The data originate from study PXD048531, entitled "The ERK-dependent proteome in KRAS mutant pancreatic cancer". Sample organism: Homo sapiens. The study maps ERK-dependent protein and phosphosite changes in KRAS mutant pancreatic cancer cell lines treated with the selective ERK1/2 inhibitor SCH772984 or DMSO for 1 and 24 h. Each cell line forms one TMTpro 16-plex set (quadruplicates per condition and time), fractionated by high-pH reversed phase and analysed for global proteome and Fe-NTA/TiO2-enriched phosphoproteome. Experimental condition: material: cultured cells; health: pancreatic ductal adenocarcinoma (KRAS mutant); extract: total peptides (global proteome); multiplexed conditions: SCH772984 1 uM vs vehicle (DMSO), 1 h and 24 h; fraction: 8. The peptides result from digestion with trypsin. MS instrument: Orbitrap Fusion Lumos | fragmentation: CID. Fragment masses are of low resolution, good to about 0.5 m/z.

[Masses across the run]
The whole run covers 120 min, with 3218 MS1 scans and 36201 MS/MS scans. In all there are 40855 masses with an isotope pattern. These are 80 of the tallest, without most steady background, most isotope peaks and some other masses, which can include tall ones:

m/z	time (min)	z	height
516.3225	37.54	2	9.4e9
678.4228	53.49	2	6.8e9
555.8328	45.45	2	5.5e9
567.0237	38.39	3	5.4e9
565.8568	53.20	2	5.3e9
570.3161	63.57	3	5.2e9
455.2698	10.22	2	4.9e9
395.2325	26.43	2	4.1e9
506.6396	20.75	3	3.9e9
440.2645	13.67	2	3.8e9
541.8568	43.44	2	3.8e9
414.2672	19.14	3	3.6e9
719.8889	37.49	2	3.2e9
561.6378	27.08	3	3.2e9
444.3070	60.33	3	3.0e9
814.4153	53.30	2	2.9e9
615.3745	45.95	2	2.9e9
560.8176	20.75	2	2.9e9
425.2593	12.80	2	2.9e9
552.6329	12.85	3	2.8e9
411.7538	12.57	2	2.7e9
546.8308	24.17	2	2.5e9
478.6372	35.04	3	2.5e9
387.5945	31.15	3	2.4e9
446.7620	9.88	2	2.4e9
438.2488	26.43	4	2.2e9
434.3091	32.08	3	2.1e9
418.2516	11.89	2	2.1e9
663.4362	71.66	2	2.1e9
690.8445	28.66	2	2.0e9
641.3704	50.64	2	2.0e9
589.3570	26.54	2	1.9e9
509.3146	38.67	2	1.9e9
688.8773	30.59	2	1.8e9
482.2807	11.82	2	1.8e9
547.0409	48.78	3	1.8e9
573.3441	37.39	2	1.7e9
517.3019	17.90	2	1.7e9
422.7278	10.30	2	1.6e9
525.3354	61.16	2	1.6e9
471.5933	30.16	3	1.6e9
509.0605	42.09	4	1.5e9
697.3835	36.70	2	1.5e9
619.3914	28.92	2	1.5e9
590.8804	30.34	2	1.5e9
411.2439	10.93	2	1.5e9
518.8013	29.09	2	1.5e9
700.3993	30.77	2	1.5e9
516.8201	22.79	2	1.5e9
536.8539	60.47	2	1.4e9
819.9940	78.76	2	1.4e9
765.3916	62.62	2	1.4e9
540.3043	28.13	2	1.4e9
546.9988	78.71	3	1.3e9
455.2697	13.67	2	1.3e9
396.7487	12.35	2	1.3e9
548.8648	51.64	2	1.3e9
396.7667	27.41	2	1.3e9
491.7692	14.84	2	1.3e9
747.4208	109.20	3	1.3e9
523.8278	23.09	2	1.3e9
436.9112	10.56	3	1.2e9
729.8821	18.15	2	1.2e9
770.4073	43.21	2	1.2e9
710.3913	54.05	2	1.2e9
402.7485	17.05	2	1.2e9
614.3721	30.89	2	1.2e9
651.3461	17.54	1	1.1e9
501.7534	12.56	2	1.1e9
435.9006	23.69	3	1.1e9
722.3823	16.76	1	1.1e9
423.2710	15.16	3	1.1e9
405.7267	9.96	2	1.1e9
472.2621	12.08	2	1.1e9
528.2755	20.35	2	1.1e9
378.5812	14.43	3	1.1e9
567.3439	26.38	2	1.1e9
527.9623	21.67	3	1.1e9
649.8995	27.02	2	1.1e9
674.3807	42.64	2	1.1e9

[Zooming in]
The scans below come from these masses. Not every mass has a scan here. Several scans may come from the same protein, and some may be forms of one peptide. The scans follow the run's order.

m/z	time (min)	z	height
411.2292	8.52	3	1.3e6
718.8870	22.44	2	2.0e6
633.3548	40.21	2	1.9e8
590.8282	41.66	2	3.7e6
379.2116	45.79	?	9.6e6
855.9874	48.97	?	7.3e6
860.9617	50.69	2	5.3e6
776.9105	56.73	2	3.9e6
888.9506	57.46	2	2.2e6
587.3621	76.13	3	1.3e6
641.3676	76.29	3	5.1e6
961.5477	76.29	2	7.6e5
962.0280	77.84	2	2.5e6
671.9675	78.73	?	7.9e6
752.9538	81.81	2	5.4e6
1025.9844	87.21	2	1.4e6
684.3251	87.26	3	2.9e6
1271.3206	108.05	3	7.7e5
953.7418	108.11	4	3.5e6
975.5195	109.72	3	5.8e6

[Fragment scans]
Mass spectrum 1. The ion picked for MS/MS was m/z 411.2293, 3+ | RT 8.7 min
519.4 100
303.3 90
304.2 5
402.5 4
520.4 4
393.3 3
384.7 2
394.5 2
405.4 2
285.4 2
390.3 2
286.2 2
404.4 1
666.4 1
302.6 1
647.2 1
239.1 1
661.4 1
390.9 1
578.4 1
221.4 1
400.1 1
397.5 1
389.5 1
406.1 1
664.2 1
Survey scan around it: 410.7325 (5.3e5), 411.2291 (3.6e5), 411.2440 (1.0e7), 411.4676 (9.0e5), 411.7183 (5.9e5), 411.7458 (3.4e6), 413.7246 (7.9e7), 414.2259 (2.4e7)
Hits: none found

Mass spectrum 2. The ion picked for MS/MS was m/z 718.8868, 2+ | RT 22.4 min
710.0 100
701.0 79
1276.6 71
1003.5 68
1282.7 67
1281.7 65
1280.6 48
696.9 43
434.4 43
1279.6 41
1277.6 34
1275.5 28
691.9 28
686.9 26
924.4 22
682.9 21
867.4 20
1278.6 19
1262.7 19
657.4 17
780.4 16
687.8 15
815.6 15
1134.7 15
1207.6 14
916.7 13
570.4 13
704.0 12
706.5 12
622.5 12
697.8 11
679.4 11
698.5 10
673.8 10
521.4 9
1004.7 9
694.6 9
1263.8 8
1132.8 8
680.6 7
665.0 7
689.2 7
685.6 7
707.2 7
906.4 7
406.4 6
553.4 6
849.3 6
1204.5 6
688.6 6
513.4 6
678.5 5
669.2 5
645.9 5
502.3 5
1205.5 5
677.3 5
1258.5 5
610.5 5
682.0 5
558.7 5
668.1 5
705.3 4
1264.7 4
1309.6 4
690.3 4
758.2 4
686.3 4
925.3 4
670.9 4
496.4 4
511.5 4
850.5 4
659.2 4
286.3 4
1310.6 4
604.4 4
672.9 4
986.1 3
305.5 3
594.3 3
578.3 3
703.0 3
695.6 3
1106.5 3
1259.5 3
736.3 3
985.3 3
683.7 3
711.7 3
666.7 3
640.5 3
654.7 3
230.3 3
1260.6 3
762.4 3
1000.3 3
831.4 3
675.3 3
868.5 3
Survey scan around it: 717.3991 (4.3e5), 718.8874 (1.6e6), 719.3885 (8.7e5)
Hits:
#1 (+304.21)-ESTGTSGPLQR (99%)
Annotation: 406.4 = a1, 434.4 = b1, 513.4 = y4, 521.4 = b2, 553.4 = y5-NH3, 570.4 = y5, 594.3 = a3, 604.4 = b3-H2O, 622.5 = b3, 640.5 = y6-NH3, 657.4 = y6, 679.4 = b4, 710.0 = prec-H2O^2+, 762.4 = b5-H2O, 780.4 = b5, 815.6 = y8, 867.4 = b6, 868.5 = b6 isotope, 906.4 = b7-H2O, 916.7 = y9, 924.4 = b7, 925.3 = b7 isotope, 1003.5 = y10, 1004.7 = y10 isotope, 1134.7 = b9, 1262.7 = b10, 1263.8 = b10 isotope

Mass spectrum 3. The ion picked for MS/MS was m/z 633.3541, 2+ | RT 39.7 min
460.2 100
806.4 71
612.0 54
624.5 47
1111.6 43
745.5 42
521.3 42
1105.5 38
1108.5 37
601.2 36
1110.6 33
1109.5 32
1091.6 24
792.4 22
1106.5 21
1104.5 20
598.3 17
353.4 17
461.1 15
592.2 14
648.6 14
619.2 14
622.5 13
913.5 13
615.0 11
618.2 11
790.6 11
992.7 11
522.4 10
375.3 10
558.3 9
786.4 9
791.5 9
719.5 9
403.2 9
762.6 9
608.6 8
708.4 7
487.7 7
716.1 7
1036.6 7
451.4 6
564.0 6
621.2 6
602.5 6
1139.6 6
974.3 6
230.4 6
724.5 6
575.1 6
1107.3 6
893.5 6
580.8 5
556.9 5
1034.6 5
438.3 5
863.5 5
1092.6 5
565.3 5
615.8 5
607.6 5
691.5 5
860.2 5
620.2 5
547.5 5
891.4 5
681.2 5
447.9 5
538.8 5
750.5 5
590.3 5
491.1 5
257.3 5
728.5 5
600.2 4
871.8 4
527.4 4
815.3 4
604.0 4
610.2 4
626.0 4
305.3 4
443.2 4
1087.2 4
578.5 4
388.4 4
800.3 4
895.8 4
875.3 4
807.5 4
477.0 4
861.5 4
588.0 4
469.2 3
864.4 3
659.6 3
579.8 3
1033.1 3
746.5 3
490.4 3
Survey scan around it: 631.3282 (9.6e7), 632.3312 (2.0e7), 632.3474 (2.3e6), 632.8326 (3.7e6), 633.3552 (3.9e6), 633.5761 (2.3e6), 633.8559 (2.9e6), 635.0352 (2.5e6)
Hits:
#1 (+304.21)-TDAVDSVVR (99%)
Annotation: 460.2 = y4, 461.1 = y4 isotope, 521.3 = b2, 522.4 = b2 isotope, 558.3 = y5-NH3, 592.2 = b3, 624.5 = prec-H2O^2+, 691.5 = b4, 745.5 = y7, 746.5 = y7 isotope, 806.4 = b5, 807.5 = b5 isotope, 875.3 = b6-H2O, 893.5 = b6, 1091.6 = b8, 1092.6 = b8 isotope

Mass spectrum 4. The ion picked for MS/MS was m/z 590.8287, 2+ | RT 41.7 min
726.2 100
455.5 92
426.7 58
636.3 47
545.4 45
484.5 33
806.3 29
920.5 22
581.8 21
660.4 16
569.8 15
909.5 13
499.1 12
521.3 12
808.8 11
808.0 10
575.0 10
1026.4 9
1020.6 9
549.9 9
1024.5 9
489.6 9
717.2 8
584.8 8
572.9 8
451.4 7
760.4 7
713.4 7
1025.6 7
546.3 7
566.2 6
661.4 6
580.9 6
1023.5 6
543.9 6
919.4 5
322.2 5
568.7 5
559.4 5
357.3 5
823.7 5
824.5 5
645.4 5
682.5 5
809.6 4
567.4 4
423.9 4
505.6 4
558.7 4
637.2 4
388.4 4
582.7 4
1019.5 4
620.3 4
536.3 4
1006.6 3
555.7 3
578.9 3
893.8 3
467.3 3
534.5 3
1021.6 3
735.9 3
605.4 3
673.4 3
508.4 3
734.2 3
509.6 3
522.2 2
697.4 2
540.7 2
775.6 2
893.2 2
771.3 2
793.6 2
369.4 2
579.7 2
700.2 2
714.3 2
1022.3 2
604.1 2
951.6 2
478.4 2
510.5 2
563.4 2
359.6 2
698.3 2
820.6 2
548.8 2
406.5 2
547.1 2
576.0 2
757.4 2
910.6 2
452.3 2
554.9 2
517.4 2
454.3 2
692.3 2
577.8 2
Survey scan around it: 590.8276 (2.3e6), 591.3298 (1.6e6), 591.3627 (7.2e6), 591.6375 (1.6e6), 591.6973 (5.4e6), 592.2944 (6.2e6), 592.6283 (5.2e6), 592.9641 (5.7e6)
Hits:
#1 (+304.21)-TDDLGSLR (95%)
Annotation: 521.3 = b2, 522.2 = b2 isotope, 545.4 = y5, 546.3 = y5 isotope, 581.8 = prec-H2O^2+, 636.3 = b3, 637.2 = b3 isotope, 660.4 = y6, 661.4 = y6 isotope, 757.4 = y7-H2O, 806.3 = b5, 1006.6 = b7

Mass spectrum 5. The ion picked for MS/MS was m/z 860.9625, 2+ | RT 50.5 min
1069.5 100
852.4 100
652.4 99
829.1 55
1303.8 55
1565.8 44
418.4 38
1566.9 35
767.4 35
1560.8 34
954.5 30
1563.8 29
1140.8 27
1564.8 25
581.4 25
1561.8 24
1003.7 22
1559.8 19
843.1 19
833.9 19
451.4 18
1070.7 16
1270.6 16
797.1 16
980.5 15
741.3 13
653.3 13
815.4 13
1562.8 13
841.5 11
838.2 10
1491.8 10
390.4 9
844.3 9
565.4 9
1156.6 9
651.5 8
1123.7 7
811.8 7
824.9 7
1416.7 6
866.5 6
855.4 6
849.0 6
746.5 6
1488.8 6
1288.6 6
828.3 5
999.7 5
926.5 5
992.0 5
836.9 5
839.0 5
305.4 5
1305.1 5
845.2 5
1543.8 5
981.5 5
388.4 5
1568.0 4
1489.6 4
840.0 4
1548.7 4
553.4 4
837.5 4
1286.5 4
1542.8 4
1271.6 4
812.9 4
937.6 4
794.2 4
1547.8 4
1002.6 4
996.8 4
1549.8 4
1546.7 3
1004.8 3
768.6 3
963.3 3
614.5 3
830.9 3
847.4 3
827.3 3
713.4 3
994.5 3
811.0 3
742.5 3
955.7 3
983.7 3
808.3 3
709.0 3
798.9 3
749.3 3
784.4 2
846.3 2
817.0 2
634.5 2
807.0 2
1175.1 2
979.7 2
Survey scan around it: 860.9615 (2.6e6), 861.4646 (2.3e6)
Hits:
#1 (+304.21)-LYC(+57.02)NVDSNK(+304.21) (99%)
Annotation: 390.4 = a1, 418.4 = b1, 451.4 = y1, 553.4 = a2, 565.4 = y2, 581.4 = b2, 634.5 = y3-H2O, 652.4 = y3, 653.3 = y3 isotope, 713.4 = a3, 741.3 = b3, 742.5 = b3 isotope, 767.4 = y4, 768.6 = y4 isotope, 837.5 = b4-H2O, 852.4 = prec-H2O^2+, 855.4 = b4, 866.5 = y5, 926.5 = a5, 937.6 = b5-NH3, 954.5 = b5, 955.7 = b5 isotope, 980.5 = y6, 981.5 = y6 isotope, 1069.5 = b6, 1070.7 = b6 isotope, 1123.7 = y7-NH3, 1156.6 = b7, 1270.6 = b8, 1271.6 = b8 isotope, 1303.8 = y8

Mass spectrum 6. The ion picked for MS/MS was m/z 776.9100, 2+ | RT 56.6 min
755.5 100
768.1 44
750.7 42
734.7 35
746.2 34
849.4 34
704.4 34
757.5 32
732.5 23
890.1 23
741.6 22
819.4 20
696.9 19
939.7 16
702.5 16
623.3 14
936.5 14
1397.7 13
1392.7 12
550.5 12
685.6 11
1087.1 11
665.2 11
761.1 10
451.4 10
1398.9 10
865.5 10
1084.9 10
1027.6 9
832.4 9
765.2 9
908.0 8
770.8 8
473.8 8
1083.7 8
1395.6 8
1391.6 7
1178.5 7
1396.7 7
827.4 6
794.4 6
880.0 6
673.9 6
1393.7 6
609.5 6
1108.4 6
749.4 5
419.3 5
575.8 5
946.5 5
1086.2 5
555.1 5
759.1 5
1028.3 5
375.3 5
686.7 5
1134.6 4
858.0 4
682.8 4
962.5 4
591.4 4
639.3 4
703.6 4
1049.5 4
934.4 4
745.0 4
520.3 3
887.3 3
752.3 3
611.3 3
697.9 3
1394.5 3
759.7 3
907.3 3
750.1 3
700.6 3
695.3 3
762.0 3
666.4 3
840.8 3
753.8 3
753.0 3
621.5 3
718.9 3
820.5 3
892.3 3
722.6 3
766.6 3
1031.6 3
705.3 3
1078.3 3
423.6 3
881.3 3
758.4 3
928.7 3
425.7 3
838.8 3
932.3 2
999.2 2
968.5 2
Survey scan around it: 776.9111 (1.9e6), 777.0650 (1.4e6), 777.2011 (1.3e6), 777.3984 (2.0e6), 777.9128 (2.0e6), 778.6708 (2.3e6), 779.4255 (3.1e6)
Hits:
#1 (+304.21)-NTVDDISESLR (99%)
Annotation: 375.3 = y3, 419.3 = b1, 520.3 = b2, 704.4 = y6, 705.3 = y6 isotope, 734.7 = b4, 768.1 = prec-H2O^2+, 819.4 = y7, 820.5 = y7 isotope, 832.4 = b5-NH3, 849.4 = b5, 934.4 = y8, 962.5 = b6, 1031.6 = b7-H2O, 1049.5 = b7, 1134.6 = y10, 1178.5 = b8

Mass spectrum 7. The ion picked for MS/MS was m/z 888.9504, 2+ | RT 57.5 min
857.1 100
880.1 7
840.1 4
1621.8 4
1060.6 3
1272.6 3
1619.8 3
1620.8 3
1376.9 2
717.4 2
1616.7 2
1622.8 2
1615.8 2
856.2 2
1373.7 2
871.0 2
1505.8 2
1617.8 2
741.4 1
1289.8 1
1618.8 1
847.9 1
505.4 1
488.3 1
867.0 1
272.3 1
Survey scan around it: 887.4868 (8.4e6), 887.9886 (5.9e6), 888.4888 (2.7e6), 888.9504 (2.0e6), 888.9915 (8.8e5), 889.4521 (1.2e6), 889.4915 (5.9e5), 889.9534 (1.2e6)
Hits:
#1 (+304.21)-C(+57.02)YLTM(+15.99)TQALEAR (60%)
#2 something else (40%)
Annotation: 488.3 = y4, 741.4 = b3, 880.1 = prec-H2O^2+, 1272.6 = b8-NH3

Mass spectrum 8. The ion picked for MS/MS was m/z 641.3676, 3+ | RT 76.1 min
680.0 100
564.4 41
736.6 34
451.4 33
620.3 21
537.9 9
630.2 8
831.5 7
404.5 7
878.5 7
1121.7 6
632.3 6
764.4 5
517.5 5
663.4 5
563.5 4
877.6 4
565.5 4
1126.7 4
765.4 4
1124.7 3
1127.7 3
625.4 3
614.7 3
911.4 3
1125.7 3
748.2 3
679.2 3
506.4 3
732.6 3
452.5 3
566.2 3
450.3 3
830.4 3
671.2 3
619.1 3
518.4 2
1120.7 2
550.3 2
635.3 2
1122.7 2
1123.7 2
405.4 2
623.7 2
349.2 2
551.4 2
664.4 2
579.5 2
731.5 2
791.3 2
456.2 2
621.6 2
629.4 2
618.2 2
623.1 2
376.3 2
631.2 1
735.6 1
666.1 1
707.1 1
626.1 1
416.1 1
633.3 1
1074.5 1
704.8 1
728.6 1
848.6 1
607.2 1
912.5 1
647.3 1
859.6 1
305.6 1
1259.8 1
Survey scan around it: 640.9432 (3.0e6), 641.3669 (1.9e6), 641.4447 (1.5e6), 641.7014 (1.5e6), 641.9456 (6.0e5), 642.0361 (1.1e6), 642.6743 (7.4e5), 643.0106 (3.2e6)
Hits:
#1 (+304.21)-DVQTYYGQVLK(+304.21) (99%)
Annotation: 451.4 = y1, 452.5 = y1 isotope, 506.4 = y6^2+, 537.9 = b6^2+, 564.4 = y2, 565.5 = y2 isotope, 663.4 = y3, 664.4 = y3 isotope, 680.0 = b9^2+, 736.6 = b10^2+, 911.4 = b5, 912.5 = b5 isotope

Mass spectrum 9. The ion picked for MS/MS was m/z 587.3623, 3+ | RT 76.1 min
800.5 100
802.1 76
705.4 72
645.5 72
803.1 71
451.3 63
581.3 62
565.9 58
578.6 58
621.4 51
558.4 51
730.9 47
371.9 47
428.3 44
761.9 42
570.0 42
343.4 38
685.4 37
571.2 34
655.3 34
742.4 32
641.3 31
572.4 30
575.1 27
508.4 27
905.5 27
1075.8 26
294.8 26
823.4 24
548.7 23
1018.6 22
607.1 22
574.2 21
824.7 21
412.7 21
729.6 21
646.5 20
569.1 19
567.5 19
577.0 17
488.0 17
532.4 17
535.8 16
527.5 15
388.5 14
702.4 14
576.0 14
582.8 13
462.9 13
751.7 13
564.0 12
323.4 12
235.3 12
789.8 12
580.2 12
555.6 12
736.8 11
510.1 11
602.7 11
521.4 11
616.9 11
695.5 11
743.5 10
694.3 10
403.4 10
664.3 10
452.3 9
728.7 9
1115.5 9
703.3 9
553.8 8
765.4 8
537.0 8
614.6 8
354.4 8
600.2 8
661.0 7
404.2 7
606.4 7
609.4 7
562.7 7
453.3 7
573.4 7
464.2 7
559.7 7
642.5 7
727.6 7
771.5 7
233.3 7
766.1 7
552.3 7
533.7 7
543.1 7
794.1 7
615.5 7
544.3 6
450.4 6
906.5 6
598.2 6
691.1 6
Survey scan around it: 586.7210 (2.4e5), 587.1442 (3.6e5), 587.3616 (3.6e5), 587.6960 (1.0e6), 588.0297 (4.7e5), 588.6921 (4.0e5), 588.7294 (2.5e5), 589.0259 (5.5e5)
Hits:
#1 (+304.21)-NLLPYLGPHK(+304.21) (99%)
Annotation: 294.8 = y2^2+, 428.3 = y5^2+, 451.3 = y1, 452.3 = y1 isotope, 510.1 = y6^2+ or b6^2+, 532.4 = b2, 558.4 = y7^2+, 581.3 = prec-H2O^3+, 645.5 = b3, 646.5 = b3 isotope, 655.3 = b9^2+, 685.4 = y3, 742.4 = y4 or b4, 905.5 = b5, 906.5 = b5 isotope, 1018.6 = y6 or b6, 1115.5 = y7

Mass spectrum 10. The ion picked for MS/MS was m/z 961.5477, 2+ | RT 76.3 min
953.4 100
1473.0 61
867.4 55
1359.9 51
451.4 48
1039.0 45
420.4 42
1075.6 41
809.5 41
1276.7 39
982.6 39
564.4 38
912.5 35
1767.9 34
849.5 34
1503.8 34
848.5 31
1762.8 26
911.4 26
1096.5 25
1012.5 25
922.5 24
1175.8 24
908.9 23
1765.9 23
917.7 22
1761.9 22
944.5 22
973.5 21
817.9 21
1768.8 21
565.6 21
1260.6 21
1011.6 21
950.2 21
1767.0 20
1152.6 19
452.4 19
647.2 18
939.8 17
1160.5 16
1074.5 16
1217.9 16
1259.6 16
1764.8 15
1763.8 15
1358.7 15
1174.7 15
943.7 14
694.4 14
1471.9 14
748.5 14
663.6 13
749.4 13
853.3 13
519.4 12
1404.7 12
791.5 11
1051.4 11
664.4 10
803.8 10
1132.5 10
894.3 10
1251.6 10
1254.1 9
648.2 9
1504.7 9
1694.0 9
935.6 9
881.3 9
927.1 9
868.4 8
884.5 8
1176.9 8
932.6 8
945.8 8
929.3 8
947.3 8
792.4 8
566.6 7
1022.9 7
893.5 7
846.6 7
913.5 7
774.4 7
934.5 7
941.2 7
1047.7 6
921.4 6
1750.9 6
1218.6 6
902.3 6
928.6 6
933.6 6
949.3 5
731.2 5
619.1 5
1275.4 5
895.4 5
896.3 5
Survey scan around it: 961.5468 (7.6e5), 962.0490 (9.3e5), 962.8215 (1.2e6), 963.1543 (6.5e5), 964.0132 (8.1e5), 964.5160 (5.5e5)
The same neutral mass as scan 8, at another charge and at about the same time. Shared peaks include scan 8's b5, y1, y2 and y3.
Hits:
#1 (+304.21)-DVQTYYGQVLK(+304.21) (99%)
Annotation: 420.4 = b1, 451.4 = y1, 452.4 = y1 isotope, 519.4 = b2, 564.4 = y2, 663.6 = y3, 748.5 = b4, 791.5 = y4, 848.5 = y5, 893.5 = b5-H2O, 911.4 = b5, 1011.6 = y6, 1074.5 = b6, 1174.7 = y7, 1259.6 = b8, 1358.7 = b9, 1471.9 = b10

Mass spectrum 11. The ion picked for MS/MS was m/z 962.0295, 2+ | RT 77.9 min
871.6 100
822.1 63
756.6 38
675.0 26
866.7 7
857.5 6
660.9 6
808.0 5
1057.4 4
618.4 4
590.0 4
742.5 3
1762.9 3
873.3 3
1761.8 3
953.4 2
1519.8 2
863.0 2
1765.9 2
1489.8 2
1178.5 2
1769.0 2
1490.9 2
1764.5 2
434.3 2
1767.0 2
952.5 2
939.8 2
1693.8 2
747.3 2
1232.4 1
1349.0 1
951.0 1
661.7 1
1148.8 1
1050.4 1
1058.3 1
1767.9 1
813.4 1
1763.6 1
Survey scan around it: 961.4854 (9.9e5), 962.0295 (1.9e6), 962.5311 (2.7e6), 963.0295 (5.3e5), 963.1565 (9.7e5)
Hits: unidentified

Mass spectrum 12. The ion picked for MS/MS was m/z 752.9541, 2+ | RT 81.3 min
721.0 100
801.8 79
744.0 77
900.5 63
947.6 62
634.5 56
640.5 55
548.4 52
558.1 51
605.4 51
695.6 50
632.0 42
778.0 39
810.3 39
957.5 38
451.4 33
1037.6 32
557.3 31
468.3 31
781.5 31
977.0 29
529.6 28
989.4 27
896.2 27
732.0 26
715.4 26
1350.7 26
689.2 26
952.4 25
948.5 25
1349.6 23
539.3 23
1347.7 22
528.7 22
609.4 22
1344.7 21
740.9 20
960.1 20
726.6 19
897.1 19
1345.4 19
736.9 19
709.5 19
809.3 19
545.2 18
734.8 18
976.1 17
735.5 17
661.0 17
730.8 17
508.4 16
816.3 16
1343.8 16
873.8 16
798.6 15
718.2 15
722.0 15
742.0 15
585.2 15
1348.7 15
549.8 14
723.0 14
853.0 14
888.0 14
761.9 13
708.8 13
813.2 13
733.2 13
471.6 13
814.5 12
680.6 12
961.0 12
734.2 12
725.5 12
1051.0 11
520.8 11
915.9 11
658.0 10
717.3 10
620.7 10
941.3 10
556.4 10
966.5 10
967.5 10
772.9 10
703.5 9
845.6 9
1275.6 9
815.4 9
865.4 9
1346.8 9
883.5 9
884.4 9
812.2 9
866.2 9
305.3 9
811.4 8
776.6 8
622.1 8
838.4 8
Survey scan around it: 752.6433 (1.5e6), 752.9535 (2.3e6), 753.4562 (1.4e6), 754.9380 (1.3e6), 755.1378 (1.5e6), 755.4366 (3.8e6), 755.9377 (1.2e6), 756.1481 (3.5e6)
Hits:
#1 (+304.21)-YAGLTFPK(+304.21) (60%)
#2 something else (40%)
Annotation: 451.4 = y1, 468.3 = b1, 539.3 = b2, 548.4 = y2, 695.6 = y3, 709.5 = b4, 744.0 = prec-H2O^2+, 810.3 = b5, 811.4 = b5 isotope, 957.5 = b6, 966.5 = y6, 1037.6 = y7

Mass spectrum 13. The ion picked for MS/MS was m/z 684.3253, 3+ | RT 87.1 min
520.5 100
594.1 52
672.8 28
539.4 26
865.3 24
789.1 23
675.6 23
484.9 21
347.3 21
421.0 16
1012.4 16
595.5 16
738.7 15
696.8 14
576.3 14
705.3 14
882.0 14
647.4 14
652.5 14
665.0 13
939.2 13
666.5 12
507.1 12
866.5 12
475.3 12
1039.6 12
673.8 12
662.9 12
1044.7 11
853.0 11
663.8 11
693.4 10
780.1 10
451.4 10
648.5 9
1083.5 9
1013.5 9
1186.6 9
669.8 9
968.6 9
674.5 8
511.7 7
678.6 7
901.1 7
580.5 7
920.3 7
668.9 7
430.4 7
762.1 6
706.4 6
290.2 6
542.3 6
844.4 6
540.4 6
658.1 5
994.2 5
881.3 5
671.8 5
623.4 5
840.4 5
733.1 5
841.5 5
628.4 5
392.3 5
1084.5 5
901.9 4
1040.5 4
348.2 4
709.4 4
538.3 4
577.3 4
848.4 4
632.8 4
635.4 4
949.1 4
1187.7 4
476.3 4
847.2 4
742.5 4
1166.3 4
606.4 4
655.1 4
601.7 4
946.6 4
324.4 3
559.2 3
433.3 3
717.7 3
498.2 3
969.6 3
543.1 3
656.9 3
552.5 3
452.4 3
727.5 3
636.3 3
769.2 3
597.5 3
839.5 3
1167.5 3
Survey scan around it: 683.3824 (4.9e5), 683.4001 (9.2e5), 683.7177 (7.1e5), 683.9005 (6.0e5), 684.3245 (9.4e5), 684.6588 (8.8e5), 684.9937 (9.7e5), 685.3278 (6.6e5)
Hits:
#1 (+304.21)-SFPGFQAFC(+57.02)ETQGDR (99%)
Annotation: 290.2 = y2, 347.3 = y3 or b4^2+, 392.3 = b1, 433.3 = y7^2+, 475.3 = y4, 476.3 = y4 isotope, 507.1 = y8^2+, 520.5 = b7^2+, 539.4 = b2, 540.4 = b2 isotope, 542.3 = y9^2+, 576.3 = y5, 577.3 = y5 isotope, 594.1 = b8^2+, 606.4 = y10^2+, 665.0 = b9-H2O^2+, 693.4 = b4, 705.3 = y6, 706.4 = y6 isotope, 738.7 = b10^2+, 780.1 = b11-H2O^2+, 789.1 = b11^2+, 853.0 = b12^2+, 865.3 = y7, 866.5 = y7 isotope, 939.2 = b14^2+, 968.6 = b6, 969.6 = b6 isotope, 1012.4 = y8, 1013.5 = y8 isotope, 1039.6 = b7, 1040.5 = b7 isotope, 1083.5 = y9, 1084.5 = y9 isotope, 1186.6 = b8, 1187.7 = b8 isotope

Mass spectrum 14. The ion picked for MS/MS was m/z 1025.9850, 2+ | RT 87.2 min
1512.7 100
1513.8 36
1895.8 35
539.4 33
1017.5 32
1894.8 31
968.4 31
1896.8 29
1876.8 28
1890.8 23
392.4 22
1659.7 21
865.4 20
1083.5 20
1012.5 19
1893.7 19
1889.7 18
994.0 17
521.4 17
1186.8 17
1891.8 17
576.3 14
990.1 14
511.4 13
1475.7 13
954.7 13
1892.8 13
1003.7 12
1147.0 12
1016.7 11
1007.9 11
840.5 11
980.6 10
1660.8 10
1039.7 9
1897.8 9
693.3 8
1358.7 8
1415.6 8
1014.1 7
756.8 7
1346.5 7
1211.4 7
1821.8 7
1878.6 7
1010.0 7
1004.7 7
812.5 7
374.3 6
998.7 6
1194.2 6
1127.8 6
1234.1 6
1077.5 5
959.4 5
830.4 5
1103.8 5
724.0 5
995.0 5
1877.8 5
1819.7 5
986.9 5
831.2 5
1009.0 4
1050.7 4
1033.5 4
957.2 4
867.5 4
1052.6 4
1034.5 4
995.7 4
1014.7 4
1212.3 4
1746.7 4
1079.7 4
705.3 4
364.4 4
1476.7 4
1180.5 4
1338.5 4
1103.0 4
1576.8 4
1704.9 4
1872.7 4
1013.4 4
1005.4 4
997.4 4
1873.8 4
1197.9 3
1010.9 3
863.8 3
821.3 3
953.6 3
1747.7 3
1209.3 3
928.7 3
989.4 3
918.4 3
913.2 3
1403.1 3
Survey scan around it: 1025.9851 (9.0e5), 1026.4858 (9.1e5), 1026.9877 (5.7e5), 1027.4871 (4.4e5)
The same neutral mass as scan 13, in a different charge state and at about the same time. The peaks in common include that scan's b6, b7, b8, y5, y6, y7, y8 and y9.
Hits:
#1 (+304.21)-SFPGFQAFC(+57.02)ETQGDR (99%)
Annotation: 364.4 = a1, 392.4 = b1, 511.4 = a2, 521.4 = b2-H2O, 539.4 = b2, 576.3 = y5, 693.3 = b4, 705.3 = y6, 756.8 = y13^2+, 812.5 = a5, 830.4 = y14^2+, 840.5 = b5, 865.4 = y7, 968.4 = b6, 1012.5 = y8, 1013.4 = y8 isotope, 1039.7 = b7, 1083.5 = y9, 1186.8 = b8, 1358.7 = y11, 1415.6 = y12, 1475.7 = b10, 1476.7 = b10 isotope, 1512.7 = y13, 1513.8 = y13 isotope, 1576.8 = b11, 1659.7 = y14, 1660.8 = y14 isotope, 1704.9 = b12, 1876.8 = b14, 1877.8 = b14 isotope

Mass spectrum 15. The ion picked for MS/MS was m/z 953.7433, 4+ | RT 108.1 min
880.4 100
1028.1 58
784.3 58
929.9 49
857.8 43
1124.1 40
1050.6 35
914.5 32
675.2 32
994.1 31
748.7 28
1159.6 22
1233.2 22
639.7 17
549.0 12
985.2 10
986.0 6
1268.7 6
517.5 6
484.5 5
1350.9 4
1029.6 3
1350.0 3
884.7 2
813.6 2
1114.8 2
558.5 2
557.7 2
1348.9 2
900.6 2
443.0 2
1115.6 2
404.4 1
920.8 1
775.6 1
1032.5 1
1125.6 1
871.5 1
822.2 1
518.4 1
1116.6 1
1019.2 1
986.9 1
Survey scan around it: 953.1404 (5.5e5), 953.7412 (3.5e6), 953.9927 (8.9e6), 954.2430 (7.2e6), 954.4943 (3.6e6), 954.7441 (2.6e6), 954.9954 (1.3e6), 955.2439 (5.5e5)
Hits:
#1 (+304.21)-VLPAQATEYAFAFIQVPQDDDARTDAVDSVVR (90%)
Annotation: 404.4 = b1, 517.5 = b2, 518.4 = b2 isotope, 558.5 = y5-NH3, 639.7 = b9^2+, 675.2 = b10^2+, 748.7 = b11^2+, 784.3 = b12^2+, 813.6 = b5, 880.4 = y16^2+, 884.7 = b6, 929.9 = y17^2+, 1114.8 = b8, 1115.6 = b8 isotope, 1348.9 = b10, 1350.0 = y24^2+

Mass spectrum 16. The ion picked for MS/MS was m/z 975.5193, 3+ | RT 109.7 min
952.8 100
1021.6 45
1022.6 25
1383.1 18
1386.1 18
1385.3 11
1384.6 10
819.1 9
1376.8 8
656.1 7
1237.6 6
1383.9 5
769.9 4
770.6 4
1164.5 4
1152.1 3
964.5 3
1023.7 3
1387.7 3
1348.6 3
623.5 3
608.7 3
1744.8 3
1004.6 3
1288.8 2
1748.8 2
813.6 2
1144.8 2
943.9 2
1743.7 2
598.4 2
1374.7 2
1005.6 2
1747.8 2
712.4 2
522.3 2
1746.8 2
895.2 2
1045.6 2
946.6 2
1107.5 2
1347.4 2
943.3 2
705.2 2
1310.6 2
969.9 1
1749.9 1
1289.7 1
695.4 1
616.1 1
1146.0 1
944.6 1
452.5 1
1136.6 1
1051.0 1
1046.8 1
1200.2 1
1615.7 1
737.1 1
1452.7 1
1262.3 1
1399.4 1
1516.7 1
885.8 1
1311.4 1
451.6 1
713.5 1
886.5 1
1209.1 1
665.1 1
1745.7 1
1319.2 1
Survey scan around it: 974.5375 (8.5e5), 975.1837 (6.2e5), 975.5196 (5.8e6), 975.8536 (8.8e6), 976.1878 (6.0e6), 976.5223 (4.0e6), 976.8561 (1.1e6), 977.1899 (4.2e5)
Hits: unassigned

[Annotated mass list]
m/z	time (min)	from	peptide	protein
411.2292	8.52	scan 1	no label	-
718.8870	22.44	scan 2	(+304.21)-ESTGTSGPLQR	NHEJ1
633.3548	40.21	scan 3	(+304.21)-TDAVDSVVR	SND1
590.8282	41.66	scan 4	(+304.21)-TDDLGSLR	RASA2
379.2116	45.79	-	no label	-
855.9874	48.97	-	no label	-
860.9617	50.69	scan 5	(+304.21)-LYC(+57.02)NVDSNK(+304.21)	EXOSC10
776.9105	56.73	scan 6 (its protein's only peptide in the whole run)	(+304.21)-NTVDDISESLR	PKD2 (rests on one peptide)
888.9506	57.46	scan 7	(+304.21)-C(+57.02)YLTM(+15.99)TQALEAR (uncertain)	DYNC1H1, if the peptide is right
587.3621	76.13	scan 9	(+304.21)-NLLPYLGPHK(+304.21)	RASA2
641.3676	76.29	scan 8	(+304.21)-DVQTYYGQVLK(+304.21)	AS3MT
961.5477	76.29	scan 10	(+304.21)-DVQTYYGQVLK(+304.21)	AS3MT
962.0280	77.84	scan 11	no label	-
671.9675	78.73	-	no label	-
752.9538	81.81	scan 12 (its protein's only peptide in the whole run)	(+304.21)-YAGLTFPK(+304.21) (uncertain)	MAPK10, if the peptide is right (rests on one peptide)
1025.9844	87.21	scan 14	(+304.21)-SFPGFQAFC(+57.02)ETQGDR	EXOSC10
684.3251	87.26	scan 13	(+304.21)-SFPGFQAFC(+57.02)ETQGDR	EXOSC10
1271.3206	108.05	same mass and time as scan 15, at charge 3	(+304.21)-VLPAQATEYAFAFIQVPQDDDARTDAVDSVVR	SND1
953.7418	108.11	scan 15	(+304.21)-VLPAQATEYAFAFIQVPQDDDARTDAVDSVVR	SND1
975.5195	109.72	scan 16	no label	-

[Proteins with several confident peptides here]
- Scans 3 and 15: 2 peptides of Staphylococcal nuclease domain-containing protein 1 (SND1, Q7KZF4). These scans cover residues 788-819 of its 910 residues.
- Scans 4 and 9: 2 peptides of Ras GTPase-activating protein 2 (RASA2, Q15283). These scans cover residues 49-58 and 303-310 of its 850 residues.
- Scans 5, 13 and 14: 2 peptides of Exosome complex component 10 (EXOSC10, Q01780). These scans cover residues 65-79 and 409-417 of its 885 residues.